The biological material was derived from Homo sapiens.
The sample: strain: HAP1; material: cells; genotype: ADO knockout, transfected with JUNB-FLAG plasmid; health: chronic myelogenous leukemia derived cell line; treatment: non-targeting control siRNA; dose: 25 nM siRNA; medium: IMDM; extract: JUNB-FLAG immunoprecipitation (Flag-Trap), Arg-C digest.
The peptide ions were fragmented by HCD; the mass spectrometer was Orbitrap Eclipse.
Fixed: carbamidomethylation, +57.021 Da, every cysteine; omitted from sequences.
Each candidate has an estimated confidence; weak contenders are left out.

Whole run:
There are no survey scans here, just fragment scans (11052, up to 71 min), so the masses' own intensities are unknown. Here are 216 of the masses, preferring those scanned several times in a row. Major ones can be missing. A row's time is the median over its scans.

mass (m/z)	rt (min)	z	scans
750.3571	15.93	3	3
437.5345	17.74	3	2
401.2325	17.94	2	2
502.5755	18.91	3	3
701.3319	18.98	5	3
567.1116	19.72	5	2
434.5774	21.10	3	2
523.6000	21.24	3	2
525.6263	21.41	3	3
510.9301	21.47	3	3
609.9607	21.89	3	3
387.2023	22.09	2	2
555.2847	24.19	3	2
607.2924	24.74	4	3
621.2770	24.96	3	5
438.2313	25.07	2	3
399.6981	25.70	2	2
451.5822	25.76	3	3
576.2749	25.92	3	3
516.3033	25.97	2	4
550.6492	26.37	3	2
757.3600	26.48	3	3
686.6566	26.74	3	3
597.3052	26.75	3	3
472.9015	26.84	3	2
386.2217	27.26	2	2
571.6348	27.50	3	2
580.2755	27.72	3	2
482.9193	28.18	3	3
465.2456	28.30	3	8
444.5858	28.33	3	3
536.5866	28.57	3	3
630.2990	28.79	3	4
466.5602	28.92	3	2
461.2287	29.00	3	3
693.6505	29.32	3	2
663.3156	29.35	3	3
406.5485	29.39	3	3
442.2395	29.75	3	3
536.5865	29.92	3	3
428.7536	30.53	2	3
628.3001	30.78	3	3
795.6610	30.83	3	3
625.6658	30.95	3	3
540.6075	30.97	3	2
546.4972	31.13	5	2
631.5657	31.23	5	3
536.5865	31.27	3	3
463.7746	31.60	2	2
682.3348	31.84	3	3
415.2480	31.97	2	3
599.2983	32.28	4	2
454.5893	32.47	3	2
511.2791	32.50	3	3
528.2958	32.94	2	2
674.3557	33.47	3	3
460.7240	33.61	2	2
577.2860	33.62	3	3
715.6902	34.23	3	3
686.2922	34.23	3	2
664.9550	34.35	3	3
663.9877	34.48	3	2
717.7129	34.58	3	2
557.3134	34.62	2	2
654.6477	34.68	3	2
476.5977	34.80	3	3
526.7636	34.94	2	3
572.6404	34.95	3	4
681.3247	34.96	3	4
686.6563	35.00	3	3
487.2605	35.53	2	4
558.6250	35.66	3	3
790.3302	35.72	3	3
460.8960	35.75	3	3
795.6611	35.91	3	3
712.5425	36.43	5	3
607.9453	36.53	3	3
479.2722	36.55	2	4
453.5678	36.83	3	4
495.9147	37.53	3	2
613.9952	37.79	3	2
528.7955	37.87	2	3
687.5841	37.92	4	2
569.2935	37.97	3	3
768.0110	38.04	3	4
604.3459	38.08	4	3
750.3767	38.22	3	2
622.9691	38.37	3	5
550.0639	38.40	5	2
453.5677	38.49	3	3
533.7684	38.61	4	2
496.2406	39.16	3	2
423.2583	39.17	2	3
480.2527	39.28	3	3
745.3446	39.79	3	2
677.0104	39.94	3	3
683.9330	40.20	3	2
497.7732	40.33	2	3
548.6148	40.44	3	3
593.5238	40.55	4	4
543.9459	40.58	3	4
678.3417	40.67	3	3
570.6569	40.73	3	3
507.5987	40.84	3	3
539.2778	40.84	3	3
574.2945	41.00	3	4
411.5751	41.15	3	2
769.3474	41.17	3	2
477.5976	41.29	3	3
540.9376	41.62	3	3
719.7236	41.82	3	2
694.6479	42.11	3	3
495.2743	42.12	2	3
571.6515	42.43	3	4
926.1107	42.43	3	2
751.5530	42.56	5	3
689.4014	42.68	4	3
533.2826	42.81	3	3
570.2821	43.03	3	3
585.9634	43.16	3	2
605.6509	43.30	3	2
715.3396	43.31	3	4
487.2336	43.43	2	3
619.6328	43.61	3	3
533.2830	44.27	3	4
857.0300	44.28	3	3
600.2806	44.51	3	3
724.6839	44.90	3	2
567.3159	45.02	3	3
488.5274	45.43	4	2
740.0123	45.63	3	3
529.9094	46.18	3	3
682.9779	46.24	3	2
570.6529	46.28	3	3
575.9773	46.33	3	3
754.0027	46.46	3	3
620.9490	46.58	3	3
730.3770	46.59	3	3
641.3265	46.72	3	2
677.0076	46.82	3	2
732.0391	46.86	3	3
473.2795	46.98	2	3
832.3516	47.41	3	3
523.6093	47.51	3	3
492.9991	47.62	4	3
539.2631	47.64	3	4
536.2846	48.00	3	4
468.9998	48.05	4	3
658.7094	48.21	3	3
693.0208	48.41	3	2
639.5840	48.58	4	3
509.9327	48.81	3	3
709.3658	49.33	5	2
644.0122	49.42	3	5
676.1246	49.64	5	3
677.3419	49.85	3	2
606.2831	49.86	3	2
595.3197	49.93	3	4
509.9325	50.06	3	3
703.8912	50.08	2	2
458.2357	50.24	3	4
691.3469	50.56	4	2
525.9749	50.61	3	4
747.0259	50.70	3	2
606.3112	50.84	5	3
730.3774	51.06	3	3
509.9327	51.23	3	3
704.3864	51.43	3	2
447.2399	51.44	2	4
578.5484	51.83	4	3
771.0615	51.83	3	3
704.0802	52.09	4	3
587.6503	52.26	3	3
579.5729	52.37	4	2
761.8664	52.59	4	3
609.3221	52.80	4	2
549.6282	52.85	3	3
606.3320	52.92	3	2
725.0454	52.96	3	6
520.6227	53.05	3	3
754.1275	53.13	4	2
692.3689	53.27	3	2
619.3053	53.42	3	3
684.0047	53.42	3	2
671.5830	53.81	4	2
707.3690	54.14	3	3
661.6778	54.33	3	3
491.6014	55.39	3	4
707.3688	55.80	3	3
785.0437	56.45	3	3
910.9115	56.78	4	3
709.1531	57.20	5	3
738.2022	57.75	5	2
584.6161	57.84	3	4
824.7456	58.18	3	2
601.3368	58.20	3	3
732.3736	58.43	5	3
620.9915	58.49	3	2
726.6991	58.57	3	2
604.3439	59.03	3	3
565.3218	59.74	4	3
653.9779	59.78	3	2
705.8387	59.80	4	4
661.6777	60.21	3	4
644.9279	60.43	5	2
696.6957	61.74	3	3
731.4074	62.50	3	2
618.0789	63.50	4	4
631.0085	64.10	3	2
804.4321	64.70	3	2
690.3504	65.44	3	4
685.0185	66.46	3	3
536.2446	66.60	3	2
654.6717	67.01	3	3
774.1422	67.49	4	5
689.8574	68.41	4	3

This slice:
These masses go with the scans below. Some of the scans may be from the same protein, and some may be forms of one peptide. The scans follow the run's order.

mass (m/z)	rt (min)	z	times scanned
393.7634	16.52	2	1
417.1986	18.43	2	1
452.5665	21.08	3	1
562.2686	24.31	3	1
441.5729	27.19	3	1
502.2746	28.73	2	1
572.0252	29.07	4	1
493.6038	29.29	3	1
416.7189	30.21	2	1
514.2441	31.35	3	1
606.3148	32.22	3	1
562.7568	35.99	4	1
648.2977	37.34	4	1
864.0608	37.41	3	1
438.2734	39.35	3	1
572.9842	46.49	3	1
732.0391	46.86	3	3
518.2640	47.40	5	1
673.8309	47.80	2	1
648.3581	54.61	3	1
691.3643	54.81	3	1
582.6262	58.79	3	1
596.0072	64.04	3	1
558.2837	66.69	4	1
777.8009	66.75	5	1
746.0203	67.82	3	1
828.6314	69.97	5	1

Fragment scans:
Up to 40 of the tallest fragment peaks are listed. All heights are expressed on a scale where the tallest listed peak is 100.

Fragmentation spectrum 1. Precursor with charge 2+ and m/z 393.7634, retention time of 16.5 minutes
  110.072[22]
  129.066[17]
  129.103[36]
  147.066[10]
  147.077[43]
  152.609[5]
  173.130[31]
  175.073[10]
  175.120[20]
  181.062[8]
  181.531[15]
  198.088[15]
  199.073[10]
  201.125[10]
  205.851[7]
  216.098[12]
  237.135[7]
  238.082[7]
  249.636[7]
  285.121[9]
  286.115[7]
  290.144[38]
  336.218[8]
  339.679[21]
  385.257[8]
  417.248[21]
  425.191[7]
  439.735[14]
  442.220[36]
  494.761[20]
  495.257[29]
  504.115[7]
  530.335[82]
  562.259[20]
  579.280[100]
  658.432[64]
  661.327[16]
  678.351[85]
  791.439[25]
Best hit: KKQAALK [probable, 85%] / something unlisted [unlikely, 15%]
From: Dynein axonemal heavy chain 7 (DNAH7, Q8WXX0) (or a close relative)
Ions assigned: 530.34 = y5; 658.43 = y6; 129.10 = y1-H2O; 385.26 = b3

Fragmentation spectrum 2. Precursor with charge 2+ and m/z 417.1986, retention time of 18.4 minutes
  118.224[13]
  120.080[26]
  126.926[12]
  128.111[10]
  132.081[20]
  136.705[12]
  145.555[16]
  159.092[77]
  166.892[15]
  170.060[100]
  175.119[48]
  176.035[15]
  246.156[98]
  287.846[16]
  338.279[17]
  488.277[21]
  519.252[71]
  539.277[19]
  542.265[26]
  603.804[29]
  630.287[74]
Best hit: WQGTDAR [likely, 65%] / something unlisted [unlikely, 35%]
From: Suppressor APC domain-containing protein 2 (SAPCD2, Q86UD0), if the peptide is right
Ions assigned: 246.16 = y2; 159.09 = W immonium; 630.29 = y6-NH3; 519.25 = y5; 175.12 = y1

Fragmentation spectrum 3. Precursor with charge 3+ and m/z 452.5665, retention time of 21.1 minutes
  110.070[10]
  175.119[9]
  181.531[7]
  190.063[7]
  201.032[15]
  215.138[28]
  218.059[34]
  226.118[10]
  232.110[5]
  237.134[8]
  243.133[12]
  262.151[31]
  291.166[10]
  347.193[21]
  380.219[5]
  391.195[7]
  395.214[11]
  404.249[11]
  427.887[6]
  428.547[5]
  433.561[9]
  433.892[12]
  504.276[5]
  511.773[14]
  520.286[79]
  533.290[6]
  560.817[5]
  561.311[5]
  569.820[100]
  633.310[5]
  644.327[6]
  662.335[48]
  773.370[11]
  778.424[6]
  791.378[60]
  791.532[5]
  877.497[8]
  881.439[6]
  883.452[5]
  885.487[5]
Best hit: GCVHLREIESR [confident, 99%]
From: Suppressor APC domain-containing protein 2 (SAPCD2, Q86UD0)
Ions assigned: 569.82 = y9 2+; 520.29 = y8 2+; 218.06 = b2; 262.15 = y2; 215.14 = internal-EI-CO; 347.19 = y8 3+; 511.77 = y8-NH3 2+; 243.13 = internal-EI; 433.89 = y10 3+ M+1; 395.21 = y6 2+; 110.07 = H immonium; 433.56 = y10 3+; 175.12 = y1; 237.13 = internal-VH; 190.06 = a2; 391.20 = y3; 560.82 = y9-H2O 2+; 561.31 = y9-NH3 2+; 504.28 = y4

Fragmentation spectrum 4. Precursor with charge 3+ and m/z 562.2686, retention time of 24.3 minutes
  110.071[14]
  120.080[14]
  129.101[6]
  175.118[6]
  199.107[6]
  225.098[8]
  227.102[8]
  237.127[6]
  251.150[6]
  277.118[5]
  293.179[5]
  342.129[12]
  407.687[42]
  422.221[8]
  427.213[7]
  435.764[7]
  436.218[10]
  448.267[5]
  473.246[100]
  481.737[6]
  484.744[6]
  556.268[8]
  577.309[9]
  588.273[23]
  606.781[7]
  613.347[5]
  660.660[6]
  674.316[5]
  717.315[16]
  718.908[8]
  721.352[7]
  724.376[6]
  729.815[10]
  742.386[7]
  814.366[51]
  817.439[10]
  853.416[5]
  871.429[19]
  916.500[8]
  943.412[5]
Best hit: HSKLFEEPEDPSNR [confident, 99%]
From: Serine/threonine-protein phosphatase 2A 55 kDa regulatory subunit B alpha isoform (PPP2R2A, P63151) (or a close relative)
Ions assigned: 473.25 = y4; 814.37 = y7; 407.69 = y7 2+; 588.27 = y5; 871.43 = b7; 717.32 = y6; 120.08 = F immonium; 110.07 = H immonium; 342.13 = internal-PED; 436.22 = b7 2+; 225.10 = b2; 227.10 = internal-EP; 556.27 = parent-H2O 3+; 606.78 = b10 2+; 742.39 = b6; 427.21 = b7-H2O 2+; 175.12 = y1; 199.11 = internal-EP-CO; 237.13 = y4 2+; 484.74 = b8 2+; 724.38 = b6-H2O; 943.41 = y8; 613.35 = b5; 448.27 = b4-H2O; 277.12 = internal-FE; 853.42 = b7-H2O

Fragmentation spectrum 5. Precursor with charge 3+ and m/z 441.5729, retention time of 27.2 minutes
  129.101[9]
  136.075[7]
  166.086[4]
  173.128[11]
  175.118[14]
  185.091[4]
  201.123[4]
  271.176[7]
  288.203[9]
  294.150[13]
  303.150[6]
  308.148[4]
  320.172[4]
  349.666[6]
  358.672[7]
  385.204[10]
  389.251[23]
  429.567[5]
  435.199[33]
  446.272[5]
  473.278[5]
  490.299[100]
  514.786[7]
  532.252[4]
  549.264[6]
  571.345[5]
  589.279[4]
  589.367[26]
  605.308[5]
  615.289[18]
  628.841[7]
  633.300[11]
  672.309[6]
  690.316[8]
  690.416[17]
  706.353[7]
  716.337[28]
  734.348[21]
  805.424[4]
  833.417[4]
Best hit: YRDPTTVTTLR [confident, 99%]
From: Serine/threonine-protein phosphatase 2A 55 kDa regulatory subunit B alpha isoform (PPP2R2A, P63151)
Ions assigned: 490.30 = y4; 435.20 = b3; 716.34 = b6-H2O; 589.37 = y5; 389.25 = y3; 734.35 = b6; 615.29 = b5-H2O; 690.42 = y6; 175.12 = y1; 633.30 = b5; 173.13 = internal-TV-CO; 288.20 = y2; 706.35 = a6; 358.67 = b6-H2O 2+; 136.08 = Y immonium; 271.18 = y2-NH3; 605.31 = a5; 532.25 = b4; 320.17 = b2; 308.15 = b5-H2O 2+; 201.12 = internal-TV; 805.42 = a7; 833.42 = b7

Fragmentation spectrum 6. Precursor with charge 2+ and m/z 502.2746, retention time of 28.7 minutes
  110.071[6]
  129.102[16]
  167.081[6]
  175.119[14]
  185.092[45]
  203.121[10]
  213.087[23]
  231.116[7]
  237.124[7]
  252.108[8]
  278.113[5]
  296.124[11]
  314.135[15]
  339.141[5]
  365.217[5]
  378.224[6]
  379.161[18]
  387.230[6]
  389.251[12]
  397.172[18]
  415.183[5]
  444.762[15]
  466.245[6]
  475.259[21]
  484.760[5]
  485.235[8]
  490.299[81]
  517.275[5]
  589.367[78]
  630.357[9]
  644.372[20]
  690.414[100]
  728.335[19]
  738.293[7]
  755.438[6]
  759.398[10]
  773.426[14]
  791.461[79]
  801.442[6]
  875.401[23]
Relative to scan 5, the neutral mass is about 319.16 Da lighter. Recurring here: scan 5's y1, y3, y4, y5 and y6. Moved by the same mass: scan 5's b4 to 213.09 (b2 here), b5 to 314.14 (b3 here), b6 to 415.18 (b4 here).
Best hit: DPTTVTTLR [confident, 99%]
From: Serine/threonine-protein phosphatase 2A 55 kDa regulatory subunit B alpha isoform (PPP2R2A, P63151)
Ions assigned: 690.41 = y6; 490.30 = y4; 791.46 = y7; 589.37 = y5; 185.09 = a2; 213.09 = b2; 397.17 = b4-H2O; 444.76 = y8 2+; 314.14 = b3; 175.12 = y1; 389.25 = y3; 296.12 = b3-H2O; 387.23 = y7-H2O 2+; 415.18 = b4

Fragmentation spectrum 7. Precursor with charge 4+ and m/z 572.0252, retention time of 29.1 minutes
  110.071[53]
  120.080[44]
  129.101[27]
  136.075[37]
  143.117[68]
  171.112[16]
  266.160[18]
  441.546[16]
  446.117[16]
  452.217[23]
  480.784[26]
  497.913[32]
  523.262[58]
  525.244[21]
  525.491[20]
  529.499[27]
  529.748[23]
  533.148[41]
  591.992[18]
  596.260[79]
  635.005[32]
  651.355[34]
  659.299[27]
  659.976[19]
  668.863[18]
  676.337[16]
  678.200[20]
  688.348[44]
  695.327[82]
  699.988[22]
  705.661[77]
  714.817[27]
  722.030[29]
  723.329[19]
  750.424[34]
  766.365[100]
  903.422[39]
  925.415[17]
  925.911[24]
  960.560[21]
Best hit: AVHKEFQQNNWHAVGCGFR [confident, 99%]
From: Methionine adenosyltransferase 2 subunit beta (MAT2B, Q9NZL9)
Ions assigned: 766.37 = y7; 695.33 = y6; 596.26 = y5; 705.66 = y17 3+; 143.12 = a2; 110.07 = H immonium; 120.08 = F immonium; 903.42 = y8; 714.82 = y12-NH3 2+; 659.30 = y11 2+; 529.50 = y17 4+; 925.91 = y15 2+ M+1; 452.22 = y8 2+; 529.75 = y17 4+ M+1; 525.24 = y13 3+; 723.33 = y12 2+; 659.98 = y16 3+; 266.16 = internal-HK; 925.42 = y15 2+; 171.11 = b2

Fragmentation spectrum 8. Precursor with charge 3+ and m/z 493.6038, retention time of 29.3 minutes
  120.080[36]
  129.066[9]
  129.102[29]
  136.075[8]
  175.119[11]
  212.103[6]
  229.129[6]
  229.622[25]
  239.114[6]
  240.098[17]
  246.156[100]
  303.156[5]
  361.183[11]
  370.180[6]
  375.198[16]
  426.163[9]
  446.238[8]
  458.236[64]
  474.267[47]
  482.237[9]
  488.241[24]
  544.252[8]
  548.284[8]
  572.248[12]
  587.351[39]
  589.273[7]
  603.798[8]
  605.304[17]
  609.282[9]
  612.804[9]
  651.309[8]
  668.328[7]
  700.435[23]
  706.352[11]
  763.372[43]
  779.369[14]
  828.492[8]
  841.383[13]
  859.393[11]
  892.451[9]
Best hit: YKSNSAQLLVEAR [confident, 99%]
From: E3 ubiquitin-protein ligase ARIH2 (ARIH2, O95376)
Ions assigned: 246.16 = y2; 474.27 = y4; 587.35 = y5; 700.44 = y6; 375.20 = y3; 779.37 = b7; 175.12 = y1; 361.18 = b3-H2O; 892.45 = b8; 136.08 = Y immonium; 651.31 = b6; 828.49 = y7; 229.13 = y2-NH3
Probably co-isolated: QQEGFKGTFPDAR (3+, m/z 494.24): 458.24 = y4; 605.30 = y5; 706.35 = y6; 763.37 = y7

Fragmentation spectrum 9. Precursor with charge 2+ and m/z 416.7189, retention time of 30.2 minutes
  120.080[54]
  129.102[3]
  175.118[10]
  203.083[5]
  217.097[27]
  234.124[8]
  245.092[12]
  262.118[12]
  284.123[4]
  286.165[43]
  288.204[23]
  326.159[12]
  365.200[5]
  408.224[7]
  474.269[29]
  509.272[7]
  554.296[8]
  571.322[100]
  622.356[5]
Best hit: FNPGELR [probable, 95%]
From: Transcription elongation regulator 1 (TCERG1, O14776)
Ions assigned: 571.32 = y5; 120.08 = F immonium; 286.17 = y5 2+; 474.27 = y4; 288.20 = y2; 245.09 = b2-NH3; 262.12 = b2; 175.12 = y1; 554.30 = y5-NH3; 234.12 = a2; 284.12 = internal-PGE

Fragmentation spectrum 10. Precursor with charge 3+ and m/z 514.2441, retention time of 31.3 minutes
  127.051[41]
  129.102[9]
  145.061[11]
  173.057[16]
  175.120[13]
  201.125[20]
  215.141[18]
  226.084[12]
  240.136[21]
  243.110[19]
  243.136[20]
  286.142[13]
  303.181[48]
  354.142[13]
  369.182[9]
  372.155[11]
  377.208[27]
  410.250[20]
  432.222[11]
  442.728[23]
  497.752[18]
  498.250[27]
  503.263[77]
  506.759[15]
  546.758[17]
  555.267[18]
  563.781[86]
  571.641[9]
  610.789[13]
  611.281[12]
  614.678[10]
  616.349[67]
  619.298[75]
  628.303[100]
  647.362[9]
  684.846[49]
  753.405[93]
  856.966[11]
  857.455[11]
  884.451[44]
Best hit: GDLENQMHIAEQR [confident, 99%]
From: E3 ubiquitin-protein ligase ARIH2 (ARIH2, O95376)
Ions assigned: 628.30 = y10 2+; 753.41 = y6; 563.78 = y9 2+; 503.26 = y4; 619.30 = y10-H2O 2+; 616.35 = y5; 684.85 = y11 2+; 303.18 = y2; 884.45 = y7; 377.21 = y6 2+; 498.25 = y8-NH3 2+; 442.73 = y7 2+; 243.14 = internal-LE; 243.11 = internal-NQ; 555.27 = y9-NH3 2+; 215.14 = internal-LE-CO; 497.75 = y8-H2O 2+; 173.06 = b2; 506.76 = y8 2+; 286.14 = b3; 175.12 = y1; 354.14 = internal-ENQ-H2O; 432.22 = y3; 145.06 = a2; 372.16 = internal-ENQ

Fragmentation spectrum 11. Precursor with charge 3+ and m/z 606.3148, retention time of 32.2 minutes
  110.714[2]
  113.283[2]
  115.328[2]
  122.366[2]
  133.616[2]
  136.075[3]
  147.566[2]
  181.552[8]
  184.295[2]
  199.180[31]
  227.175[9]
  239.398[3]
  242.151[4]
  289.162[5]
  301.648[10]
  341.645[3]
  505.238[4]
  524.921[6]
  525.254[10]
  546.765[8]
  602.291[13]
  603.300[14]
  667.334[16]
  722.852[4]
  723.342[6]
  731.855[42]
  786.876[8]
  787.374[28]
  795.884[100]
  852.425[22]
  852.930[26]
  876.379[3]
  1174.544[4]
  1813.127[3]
Best hit: LLQEQLRYGNPSENR [confident, 99%]
From: Angiomotin (AMOT, Q4VCS5)
Ions assigned: 795.88 = y13 2+; 731.86 = y12 2+; 199.18 = a2; 787.37 = y13-NH3 2+; 852.93 = y14 2+ M+1; 852.43 = y14 2+; 667.33 = y11 2+; 603.30 = y10 2+; 602.29 = y5; 301.65 = y5 2+; 227.18 = b2; 546.77 = y9 2+; 786.88 = y13-H2O 2+; 723.34 = y12-NH3 2+; 289.16 = y2; 505.24 = y4; 722.85 = y12-H2O 2+; 242.15 = internal-LQ; 136.08 = Y immonium

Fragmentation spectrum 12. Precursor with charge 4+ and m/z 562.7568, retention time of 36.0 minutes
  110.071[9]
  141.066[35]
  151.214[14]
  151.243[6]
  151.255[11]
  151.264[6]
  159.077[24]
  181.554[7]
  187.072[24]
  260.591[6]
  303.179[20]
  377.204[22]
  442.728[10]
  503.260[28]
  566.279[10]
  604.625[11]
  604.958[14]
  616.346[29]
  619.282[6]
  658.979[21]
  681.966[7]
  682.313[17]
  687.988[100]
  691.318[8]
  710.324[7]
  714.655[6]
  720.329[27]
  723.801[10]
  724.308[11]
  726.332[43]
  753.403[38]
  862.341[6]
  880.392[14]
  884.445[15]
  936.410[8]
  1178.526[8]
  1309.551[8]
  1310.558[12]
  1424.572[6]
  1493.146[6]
Against scan 10, this peptide measures about 707.29 Da heavier. The peaks in common include that scan's y2, y4, y5, y6, y6 2+, y7 and y7 2+.
Best hit: ADSYDRGDLENQMHIAEQR [confident, 99%]
From: E3 ubiquitin-protein ligase ARIH2 (ARIH2, O95376)
Ions assigned: 687.99 = y17 3+; 726.33 = y18 3+; 753.40 = y6; 616.35 = y5; 503.26 = y4; 159.08 = a2; 187.07 = b2; 377.20 = y6 2+; 658.98 = y16 3+; 303.18 = y2; 884.45 = y7; 604.96 = y15 3+ M+1; 604.63 = y15 3+; 442.73 = y7 2+; 566.28 = y14 3+; 110.07 = H immonium; 862.34 = b8-H2O

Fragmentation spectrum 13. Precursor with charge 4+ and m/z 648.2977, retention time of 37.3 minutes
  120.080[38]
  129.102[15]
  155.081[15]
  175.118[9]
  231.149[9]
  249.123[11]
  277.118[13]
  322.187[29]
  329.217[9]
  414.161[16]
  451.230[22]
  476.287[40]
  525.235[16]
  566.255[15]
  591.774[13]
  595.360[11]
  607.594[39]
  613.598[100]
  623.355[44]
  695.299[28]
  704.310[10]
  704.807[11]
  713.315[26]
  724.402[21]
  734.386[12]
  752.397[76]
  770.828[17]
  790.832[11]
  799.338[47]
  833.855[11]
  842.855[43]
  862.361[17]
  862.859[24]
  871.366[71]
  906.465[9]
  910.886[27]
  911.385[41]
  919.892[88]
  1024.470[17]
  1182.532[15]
Best hit: KVTFFEPGSGDENGTSNKEDEFR [confident, 99%]
From: Double-stranded RNA-binding protein Staufen homolog 1 (STAU1, O95793)
Ions assigned: 613.60 = y17 3+; 919.89 = y17 2+; 752.40 = b6; 871.37 = y16 2+; 799.34 = y14 2+; 623.36 = b5; 842.86 = y15 2+; 911.39 = y17-NH3 2+; 476.29 = b4; 120.08 = F immonium; 322.19 = y2; 695.30 = y5; 910.89 = y17-H2O 2+; 713.32 = y12 2+; 862.86 = y16-NH3 2+; 451.23 = y3; 724.40 = a6; 1024.47 = y8; 862.36 = y16-H2O 2+; 770.83 = y13 2+; 525.24 = internal-TFFE; 414.16 = internal-PGSGD; 566.26 = y4; 155.08 = internal-PG; 1182.53 = y10; 277.12 = internal-FE; 591.77 = y10 2+; 734.39 = b6-H2O; 833.86 = y15-H2O 2+; 249.12 = internal-TF; 595.36 = a5; 704.81 = y12-NH3 2+; 790.83 = y14-NH3 2+; 704.31 = y12-H2O 2+; 906.47 = b8; 175.12 = y1; 329.22 = b3

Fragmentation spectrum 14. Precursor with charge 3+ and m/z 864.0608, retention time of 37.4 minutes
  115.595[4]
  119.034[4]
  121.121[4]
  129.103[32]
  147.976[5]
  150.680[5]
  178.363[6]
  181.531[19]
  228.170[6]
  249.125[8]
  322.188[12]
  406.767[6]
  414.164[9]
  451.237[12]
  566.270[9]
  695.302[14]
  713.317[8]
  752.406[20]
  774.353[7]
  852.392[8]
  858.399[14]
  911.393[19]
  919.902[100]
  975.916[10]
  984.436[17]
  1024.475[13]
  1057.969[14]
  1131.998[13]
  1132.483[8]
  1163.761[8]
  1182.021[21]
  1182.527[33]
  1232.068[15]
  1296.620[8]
The same neutral mass as scan 13, in a different charge state and at about the same time. The peaks in common include scan 13's b6, y2, y3, y5, y8, y10, y12 2+ and y17 2+.
Best hit: KVTFFEPGSGDENGTSNKEDEFR [probable, 90%]
From: Double-stranded RNA-binding protein Staufen homolog 1 (STAU1, O95793)
Ions assigned: 919.90 = y17 2+; 1182.53 = y10; 1182.02 = y21 2+; 752.41 = b6; 911.39 = y17-NH3 2+; 984.44 = y18 2+; 1057.97 = y19 2+; 858.40 = parent-NH3 3+; 695.30 = y5; 1024.48 = y8; 451.24 = y3; 322.19 = y2; 975.92 = y18-NH3 2+; 414.16 = internal-PGSGD; 566.27 = y4; 713.32 = y12 2+; 249.13 = internal-TF; 228.17 = b2

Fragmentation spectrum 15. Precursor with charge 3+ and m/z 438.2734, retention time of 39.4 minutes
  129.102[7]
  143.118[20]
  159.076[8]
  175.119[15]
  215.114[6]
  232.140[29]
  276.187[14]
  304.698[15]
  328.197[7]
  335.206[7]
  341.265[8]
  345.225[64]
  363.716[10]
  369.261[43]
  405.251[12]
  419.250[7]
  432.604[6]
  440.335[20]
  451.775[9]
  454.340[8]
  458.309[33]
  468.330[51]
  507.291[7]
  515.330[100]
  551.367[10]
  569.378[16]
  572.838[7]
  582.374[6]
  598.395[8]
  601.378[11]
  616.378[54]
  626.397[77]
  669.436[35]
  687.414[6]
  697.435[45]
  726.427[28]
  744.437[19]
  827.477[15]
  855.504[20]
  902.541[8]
Best hit: RVLVTGATGLLGR [confident, 99%]
From: Methionine adenosyltransferase 2 subunit beta (MAT2B, Q9NZL9)
Ions assigned: 515.33 = y5; 626.40 = b6; 345.23 = y3; 616.38 = y6; 468.33 = b4; 697.44 = b7; 369.26 = b3; 669.44 = a7; 458.31 = y4; 232.14 = y2; 726.43 = y8-H2O; 440.34 = a4; 855.50 = b9; 744.44 = y8; 569.38 = b5; 304.70 = b6-H2O 2+; 175.12 = y1; 827.48 = y9-H2O; 276.19 = b5-H2O 2+; 551.37 = b5-H2O; 363.72 = y8-H2O 2+; 159.08 = internal-TG; 341.27 = a3; 419.25 = b9-H2O 2+; 328.20 = y3-NH3; 335.21 = y7-H2O 2+; 687.41 = y7; 215.11 = y2-NH3

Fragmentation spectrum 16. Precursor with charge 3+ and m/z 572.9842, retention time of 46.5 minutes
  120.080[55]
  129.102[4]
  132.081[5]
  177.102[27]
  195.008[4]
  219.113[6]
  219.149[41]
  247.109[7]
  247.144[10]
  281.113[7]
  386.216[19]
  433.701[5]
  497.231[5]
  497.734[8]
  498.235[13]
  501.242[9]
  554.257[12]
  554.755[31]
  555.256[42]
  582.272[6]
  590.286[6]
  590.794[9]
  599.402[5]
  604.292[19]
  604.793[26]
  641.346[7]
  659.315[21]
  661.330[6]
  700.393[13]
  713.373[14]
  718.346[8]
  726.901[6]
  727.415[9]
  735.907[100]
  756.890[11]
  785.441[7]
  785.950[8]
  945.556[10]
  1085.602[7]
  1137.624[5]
Best hit: FVAGLRTSLLSADGGPR [probable, 90%]
From: Suppressor APC domain-containing protein 2 (SAPCD2, Q86UD0)
Ions assigned: 735.91 = y15 2+; 120.08 = F immonium; 555.26 = y6-NH3; 219.15 = a2; 659.32 = y7; 386.22 = y4; 700.39 = y14 2+; 247.14 = b2; 945.56 = b9; 501.24 = y5; 785.95 = y16 2+ M+1; 785.44 = y16 2+; 726.90 = y15-H2O 2+

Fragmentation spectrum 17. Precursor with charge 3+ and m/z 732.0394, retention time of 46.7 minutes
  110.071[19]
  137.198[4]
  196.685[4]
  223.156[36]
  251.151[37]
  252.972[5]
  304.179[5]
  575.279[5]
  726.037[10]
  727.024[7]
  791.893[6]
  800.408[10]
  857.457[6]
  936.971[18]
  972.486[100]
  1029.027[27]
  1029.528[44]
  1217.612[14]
Best hit: HLACLPREPGLCTWQSLR [probable, 90%]
From: Metalloproteinase inhibitor 1 (TIMP1, P01033)
Ions assigned: 972.49 = y16 2+; 1029.53 = y17 2+ M+1; 251.15 = b2; 223.16 = a2; 1029.03 = y17 2+; 110.07 = H immonium; 936.97 = y15 2+; 1217.61 = y10; 726.04 = parent-H2O 3+; 800.41 = y13 2+; 791.89 = y13-NH3 2+; 304.18 = b3-H2O

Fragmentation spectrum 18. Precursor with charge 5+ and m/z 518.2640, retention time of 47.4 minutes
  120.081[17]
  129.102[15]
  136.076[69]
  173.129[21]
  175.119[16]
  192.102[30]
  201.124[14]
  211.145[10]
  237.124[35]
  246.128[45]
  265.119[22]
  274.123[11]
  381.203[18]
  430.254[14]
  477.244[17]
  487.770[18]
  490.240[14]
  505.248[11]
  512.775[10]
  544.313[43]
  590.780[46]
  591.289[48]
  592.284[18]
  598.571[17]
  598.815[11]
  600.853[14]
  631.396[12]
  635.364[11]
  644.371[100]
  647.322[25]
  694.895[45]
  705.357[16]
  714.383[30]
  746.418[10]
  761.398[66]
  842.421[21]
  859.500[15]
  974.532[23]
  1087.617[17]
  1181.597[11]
Best hit: GEKIKSDFFELLSNHHLDSQSR [probable, 90%]
From: Transcription elongation regulator 1 (TCERG1, O14776)
Ions assigned: 591.29 = b10 2+; 590.78 = y10 2+; 647.32 = y11 2+; 842.42 = y7; 120.08 = F immonium; 477.24 = y4; 175.12 = y1; 705.36 = y6; 490.24 = y8 2+; 1181.60 = b10

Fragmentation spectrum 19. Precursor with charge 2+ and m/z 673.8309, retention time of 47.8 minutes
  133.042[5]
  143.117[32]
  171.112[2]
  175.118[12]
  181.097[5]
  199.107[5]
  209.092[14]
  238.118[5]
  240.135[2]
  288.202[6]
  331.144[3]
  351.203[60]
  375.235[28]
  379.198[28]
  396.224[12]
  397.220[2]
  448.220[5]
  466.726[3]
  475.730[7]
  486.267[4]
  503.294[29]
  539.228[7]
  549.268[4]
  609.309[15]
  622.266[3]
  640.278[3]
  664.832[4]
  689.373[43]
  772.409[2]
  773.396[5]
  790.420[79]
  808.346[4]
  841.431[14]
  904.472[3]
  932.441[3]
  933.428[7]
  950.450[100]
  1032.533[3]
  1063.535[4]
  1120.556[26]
Best hit: EPGLCTWQSLR [confident, 99%]
From: Metalloproteinase inhibitor 1 (TIMP1, P01033)
Ions assigned: 950.45 = y7; 790.42 = y6; 689.37 = y5; 143.12 = internal-GL-CO; 503.29 = y4; 375.24 = y3; 379.20 = b4-H2O; 1120.56 = y9; 609.31 = y10 2+; 209.09 = b2-H2O; 175.12 = y1; 933.43 = y7-NH3; 475.73 = y7 2+; 539.23 = b5-H2O; 288.20 = y2; 133.04 = C(cam) immonium; 199.11 = a2; 773.40 = y6-NH3; 1063.54 = y8; 486.27 = y4-NH3; 331.14 = internal-GLC; 932.44 = y7-H2O; 640.28 = b6-H2O; 466.73 = y7-H2O 2+; 171.11 = internal-GL; 772.41 = y6-H2O

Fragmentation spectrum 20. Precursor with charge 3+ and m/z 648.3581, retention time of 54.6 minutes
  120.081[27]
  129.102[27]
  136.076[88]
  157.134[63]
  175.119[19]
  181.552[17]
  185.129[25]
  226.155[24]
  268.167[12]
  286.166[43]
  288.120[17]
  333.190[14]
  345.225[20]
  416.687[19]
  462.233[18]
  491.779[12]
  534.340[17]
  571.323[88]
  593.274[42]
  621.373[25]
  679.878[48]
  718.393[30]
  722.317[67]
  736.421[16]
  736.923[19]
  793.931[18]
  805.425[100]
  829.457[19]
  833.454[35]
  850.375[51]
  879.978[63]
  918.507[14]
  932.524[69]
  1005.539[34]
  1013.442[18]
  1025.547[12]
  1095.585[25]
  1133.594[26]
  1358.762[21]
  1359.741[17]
Best hit: ALTADLPKQSISFPEGLR [confident, 99%]
From: FERM, ARHGEF and pleckstrin domain-containing protein 2 (FARP2, O94887)
Ions assigned: 805.43 = y7; 571.32 = y5; 879.98 = y16 2+; 157.13 = a2; 679.88 = y12 2+; 286.17 = y5 2+; 1005.54 = y9; 718.39 = y6; 120.08 = F immonium; 1133.59 = y10; 185.13 = b2; 226.16 = internal-PK; 1358.76 = y12; 345.23 = y3; 175.12 = y1; 829.46 = y15 2+; 736.92 = y13 2+ M+1; 793.93 = y14 2+; 288.12 = internal-TAD; 736.42 = y13 2+; 918.51 = y8; 268.17 = b3-H2O

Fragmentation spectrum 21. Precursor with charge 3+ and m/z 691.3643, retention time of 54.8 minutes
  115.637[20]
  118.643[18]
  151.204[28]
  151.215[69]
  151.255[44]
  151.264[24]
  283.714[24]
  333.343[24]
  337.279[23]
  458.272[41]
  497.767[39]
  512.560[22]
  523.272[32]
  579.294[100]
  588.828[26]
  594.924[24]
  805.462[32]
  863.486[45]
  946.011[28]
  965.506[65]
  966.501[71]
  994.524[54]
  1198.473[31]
Best hit: LSTRPPPNMICLLGPSYR [probable, 90%]
From: Bromodomain-containing protein 7 (BRD7, Q9NPI1)
Ions assigned: 579.29 = y5; 966.50 = y8 M+1; 965.51 = y8; 994.52 = b9; 863.49 = b8; 458.27 = b4; 497.77 = b9 2+; 805.46 = y7

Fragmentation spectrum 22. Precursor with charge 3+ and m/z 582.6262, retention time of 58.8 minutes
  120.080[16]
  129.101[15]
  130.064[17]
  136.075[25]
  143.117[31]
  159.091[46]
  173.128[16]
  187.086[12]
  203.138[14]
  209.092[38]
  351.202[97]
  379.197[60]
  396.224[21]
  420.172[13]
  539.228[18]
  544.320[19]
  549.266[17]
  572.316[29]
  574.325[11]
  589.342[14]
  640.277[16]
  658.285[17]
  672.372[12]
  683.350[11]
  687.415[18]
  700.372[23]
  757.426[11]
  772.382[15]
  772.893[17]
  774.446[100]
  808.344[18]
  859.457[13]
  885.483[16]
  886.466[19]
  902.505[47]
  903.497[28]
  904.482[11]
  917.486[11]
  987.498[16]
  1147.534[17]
Relative to scan 19, this peptide measures about 399.21 Da heavier. Moved by the same mass: that scan's y1 to 574.33 (y5 here), y2 to 687.42 (y6 here), y3 to 774.45 (y7 here), y4 to 902.51 (y8 here).
Best hit: EPGLCTWQSLRSQIA [probable, 90%]
From: Metalloproteinase inhibitor 1 (TIMP1, P01033)
Ions assigned: 774.45 = y7; 379.20 = b4-H2O; 902.51 = y8; 159.09 = W immonium; 209.09 = b2-H2O; 687.42 = y6; 539.23 = b5-H2O; 658.29 = b6; 640.28 = b6-H2O; 885.48 = y8-NH3; 203.14 = y2; 574.33 = y5; 757.43 = y7-NH3

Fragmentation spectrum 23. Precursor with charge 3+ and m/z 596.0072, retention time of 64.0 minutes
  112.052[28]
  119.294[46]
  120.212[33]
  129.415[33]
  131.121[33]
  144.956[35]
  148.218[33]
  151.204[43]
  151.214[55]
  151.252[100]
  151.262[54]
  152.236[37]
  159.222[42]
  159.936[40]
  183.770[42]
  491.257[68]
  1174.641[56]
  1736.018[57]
Best hit: ADAIIKLIESQIQTSR [possible, 60%] / something unlisted [possible, 40%]
From: Transketolase-like protein 1 (TKTL1, P51854), if the peptide is right
Ions assigned: 491.26 = y4; 1174.64 = y10

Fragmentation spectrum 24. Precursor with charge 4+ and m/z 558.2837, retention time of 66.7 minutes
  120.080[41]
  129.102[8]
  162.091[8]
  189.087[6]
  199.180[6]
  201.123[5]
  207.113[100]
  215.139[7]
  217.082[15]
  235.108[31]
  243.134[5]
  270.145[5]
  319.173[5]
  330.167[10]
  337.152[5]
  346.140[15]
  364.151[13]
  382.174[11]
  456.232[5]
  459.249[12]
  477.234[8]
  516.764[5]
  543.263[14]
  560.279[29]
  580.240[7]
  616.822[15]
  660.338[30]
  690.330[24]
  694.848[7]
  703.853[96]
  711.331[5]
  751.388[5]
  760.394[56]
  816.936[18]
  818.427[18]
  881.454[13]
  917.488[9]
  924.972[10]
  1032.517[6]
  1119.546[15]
Best hit: SFFSEIISSISDVKFSHSGR [confident, 99%]
From: Serine/threonine-protein phosphatase 2A 55 kDa regulatory subunit B alpha isoform (PPP2R2A, P63151) (or a close relative)
Ions assigned: 207.11 = a2; 703.85 = y13 2+; 760.39 = y14 2+; 120.08 = F immonium; 235.11 = b2; 660.34 = y12 2+; 560.28 = y10 2+; 690.33 = y6; 816.94 = y15 2+; 818.43 = y7; 1119.55 = y10; 217.08 = internal-SE; 346.14 = internal-FSE-H2O; 616.82 = y11 2+; 543.26 = y5; 364.15 = internal-FSE; 881.45 = y16 2+; 459.25 = y8 2+; 382.17 = b3; 330.17 = internal-SEI; 924.97 = y17 2+; 917.49 = y8; 477.23 = internal-FSEI; 580.24 = b5-H2O; 694.85 = y13-H2O 2+; 215.14 = internal-EI-CO; 1032.52 = y9; 189.09 = internal-SE-CO; 711.33 = b6; 751.39 = y14-H2O 2+; 243.13 = internal-EI; 319.17 = y3; 201.12 = internal-IS; 456.23 = y4; 337.15 = y6-NH3 2+; 516.76 = y9 2+

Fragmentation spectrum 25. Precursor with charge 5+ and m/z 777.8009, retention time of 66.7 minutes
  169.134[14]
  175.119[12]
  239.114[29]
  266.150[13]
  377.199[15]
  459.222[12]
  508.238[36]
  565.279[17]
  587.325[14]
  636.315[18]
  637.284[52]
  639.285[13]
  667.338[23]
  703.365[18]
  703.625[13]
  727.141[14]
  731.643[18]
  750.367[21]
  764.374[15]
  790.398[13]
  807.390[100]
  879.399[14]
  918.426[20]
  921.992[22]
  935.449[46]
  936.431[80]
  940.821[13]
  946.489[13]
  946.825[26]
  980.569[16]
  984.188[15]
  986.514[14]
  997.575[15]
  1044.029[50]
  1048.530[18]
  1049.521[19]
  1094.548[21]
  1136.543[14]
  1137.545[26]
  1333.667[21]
Best hit: HTIASGVDCGLLKQMKELEQEKEVLLQGLEMMAR [probable, 90%]
From: Suppressor APC domain-containing protein 2 (SAPCD2, Q86UD0)
Ions assigned: 807.39 = y7; 637.28 = y5; 935.45 = y8; 508.24 = y4; 239.11 = b2; 946.83 = b25 3+ M+1; 750.37 = y6; 918.43 = y8-NH3; 1048.53 = y9; 984.19 = b26 3+; 377.20 = y3; 946.49 = b25 3+; 459.22 = y8-H2O 2+; 175.12 = y1

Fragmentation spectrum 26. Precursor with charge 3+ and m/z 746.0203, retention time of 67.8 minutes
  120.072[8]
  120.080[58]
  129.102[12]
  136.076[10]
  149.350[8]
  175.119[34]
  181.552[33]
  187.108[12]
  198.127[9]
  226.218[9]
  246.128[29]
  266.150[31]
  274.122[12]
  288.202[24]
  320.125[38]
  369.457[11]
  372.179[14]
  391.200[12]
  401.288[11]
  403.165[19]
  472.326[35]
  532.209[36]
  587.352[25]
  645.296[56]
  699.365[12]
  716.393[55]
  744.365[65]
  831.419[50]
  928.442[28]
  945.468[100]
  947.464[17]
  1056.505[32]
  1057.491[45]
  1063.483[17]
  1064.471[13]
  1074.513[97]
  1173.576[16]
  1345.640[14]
Best hit: CLEELVFGDVENDEDALLR [confident, 99%]
From: U3 small nucleolar RNA-associated protein 18 homolog (UTP18, Q9Y5J1)
Ions assigned: 945.47 = y8; 1074.51 = y9; 744.37 = b6; 120.08 = F immonium; 645.30 = b5; 716.39 = y6; 831.42 = y7; 1057.49 = y9-NH3; 320.13 = internal-FGD; 532.21 = b4; 472.33 = y4; 175.12 = y1; 1056.51 = y9-H2O; 246.13 = a2; 928.44 = y8-NH3; 587.35 = y5; 288.20 = y2; 403.17 = b3; 1063.48 = b9; 1173.58 = y10; 1345.64 = y12; 372.18 = internal-LEE; 274.12 = b2; 699.37 = y6-NH3; 401.29 = y3

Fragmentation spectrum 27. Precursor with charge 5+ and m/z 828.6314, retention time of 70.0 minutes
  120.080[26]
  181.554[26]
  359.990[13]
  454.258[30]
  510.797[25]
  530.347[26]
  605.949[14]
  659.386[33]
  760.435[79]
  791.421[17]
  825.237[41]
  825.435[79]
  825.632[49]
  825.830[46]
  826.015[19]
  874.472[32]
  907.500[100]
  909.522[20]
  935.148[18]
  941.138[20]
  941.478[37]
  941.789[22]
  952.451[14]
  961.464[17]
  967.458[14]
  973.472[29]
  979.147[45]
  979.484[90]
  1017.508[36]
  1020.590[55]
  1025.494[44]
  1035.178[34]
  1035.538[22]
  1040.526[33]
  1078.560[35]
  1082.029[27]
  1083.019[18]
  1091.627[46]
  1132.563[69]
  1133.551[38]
Best hit: not identified

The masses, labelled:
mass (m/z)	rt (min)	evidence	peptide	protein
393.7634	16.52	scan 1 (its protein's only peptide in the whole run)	KKQAALK	DNAH7 (or a close relative) (rests on one peptide)
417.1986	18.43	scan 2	WQGTDAR (uncertain)	SAPCD2, if the peptide is right
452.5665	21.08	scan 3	GCVHLREIESR	SAPCD2
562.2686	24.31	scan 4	HSKLFEEPEDPSNR	PPP2R2A (or a close relative)
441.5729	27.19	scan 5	YRDPTTVTTLR	PPP2R2A
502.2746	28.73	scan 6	DPTTVTTLR	PPP2R2A
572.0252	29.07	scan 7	AVHKEFQQNNWHAVGCGFR	MAT2B
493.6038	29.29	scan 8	YKSNSAQLLVEAR	ARIH2
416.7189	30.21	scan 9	FNPGELR	TCERG1
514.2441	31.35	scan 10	GDLENQMHIAEQR	ARIH2
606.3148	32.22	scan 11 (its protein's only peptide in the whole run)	LLQEQLRYGNPSENR	AMOT (rests on one peptide)
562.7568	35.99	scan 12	ADSYDRGDLENQMHIAEQR	ARIH2
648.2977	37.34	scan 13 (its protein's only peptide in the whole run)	KVTFFEPGSGDENGTSNKEDEFR	STAU1 (rests on one peptide)
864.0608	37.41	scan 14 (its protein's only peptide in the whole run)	KVTFFEPGSGDENGTSNKEDEFR	STAU1 (rests on one peptide)
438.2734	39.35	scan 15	RVLVTGATGLLGR	MAT2B
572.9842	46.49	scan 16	FVAGLRTSLLSADGGPR	SAPCD2
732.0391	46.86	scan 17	HLACLPREPGLCTWQSLR	TIMP1
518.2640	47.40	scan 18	GEKIKSDFFELLSNHHLDSQSR	TCERG1
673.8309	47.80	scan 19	EPGLCTWQSLR	TIMP1
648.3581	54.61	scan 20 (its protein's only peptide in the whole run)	ALTADLPKQSISFPEGLR	FARP2 (rests on one peptide)
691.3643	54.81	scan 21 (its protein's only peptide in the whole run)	LSTRPPPNMICLLGPSYR	BRD7 (rests on one peptide)
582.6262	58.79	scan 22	EPGLCTWQSLRSQIA	TIMP1
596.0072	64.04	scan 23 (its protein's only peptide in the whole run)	ADAIIKLIESQIQTSR (uncertain)	TKTL1, if the peptide is right (rests on one peptide)
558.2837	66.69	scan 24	SFFSEIISSISDVKFSHSGR	PPP2R2A (or a close relative)
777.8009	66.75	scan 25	HTIASGVDCGLLKQMKELEQEKEVLLQGLEMMAR	SAPCD2
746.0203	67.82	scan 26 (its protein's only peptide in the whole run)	CLEELVFGDVENDEDALLR	UTP18 (rests on one peptide)
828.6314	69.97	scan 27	unknown	-

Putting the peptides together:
- Scans 3, 16 and 25: 3 peptides of Suppressor APC domain-containing protein 2 (SAPCD2, Q86UD0). These scans cover residues 45-55, 87-103 and 218-251 of its 394 residues. Scan 2 may belong here too.
- Scans 4, 5, 6 and 24: 4 peptides of Serine/threonine-protein phosphatase 2A 55 kDa regulatory subunit B alpha isoform (PPP2R2A, P63151). These scans cover residues 143-153 and 265-298 of its 447 residues. 2 of the peptides could also come from a close relative.
- Scans 7 and 15: 2 peptides of Methionine adenosyltransferase 2 subunit beta (MAT2B, Q9NZL9). These scans cover residues 30-61 of its 334 residues.
- Scans 8, 10 and 12: 3 peptides of E3 ubiquitin-protein ligase ARIH2 (ARIH2, O95376). These scans cover residues 109-121 and 464-482 of its 493 residues.
- Scans 9 and 18: 2 peptides of Transcription elongation regulator 1 (TCERG1, O14776). These scans cover residues 14-20 and 792-813 of its 1098 residues.
- Scans 17, 19 and 22: 3 peptides of Metalloproteinase inhibitor 1 (TIMP1, P01033). These scans cover residues 186-207 of its 207 residues.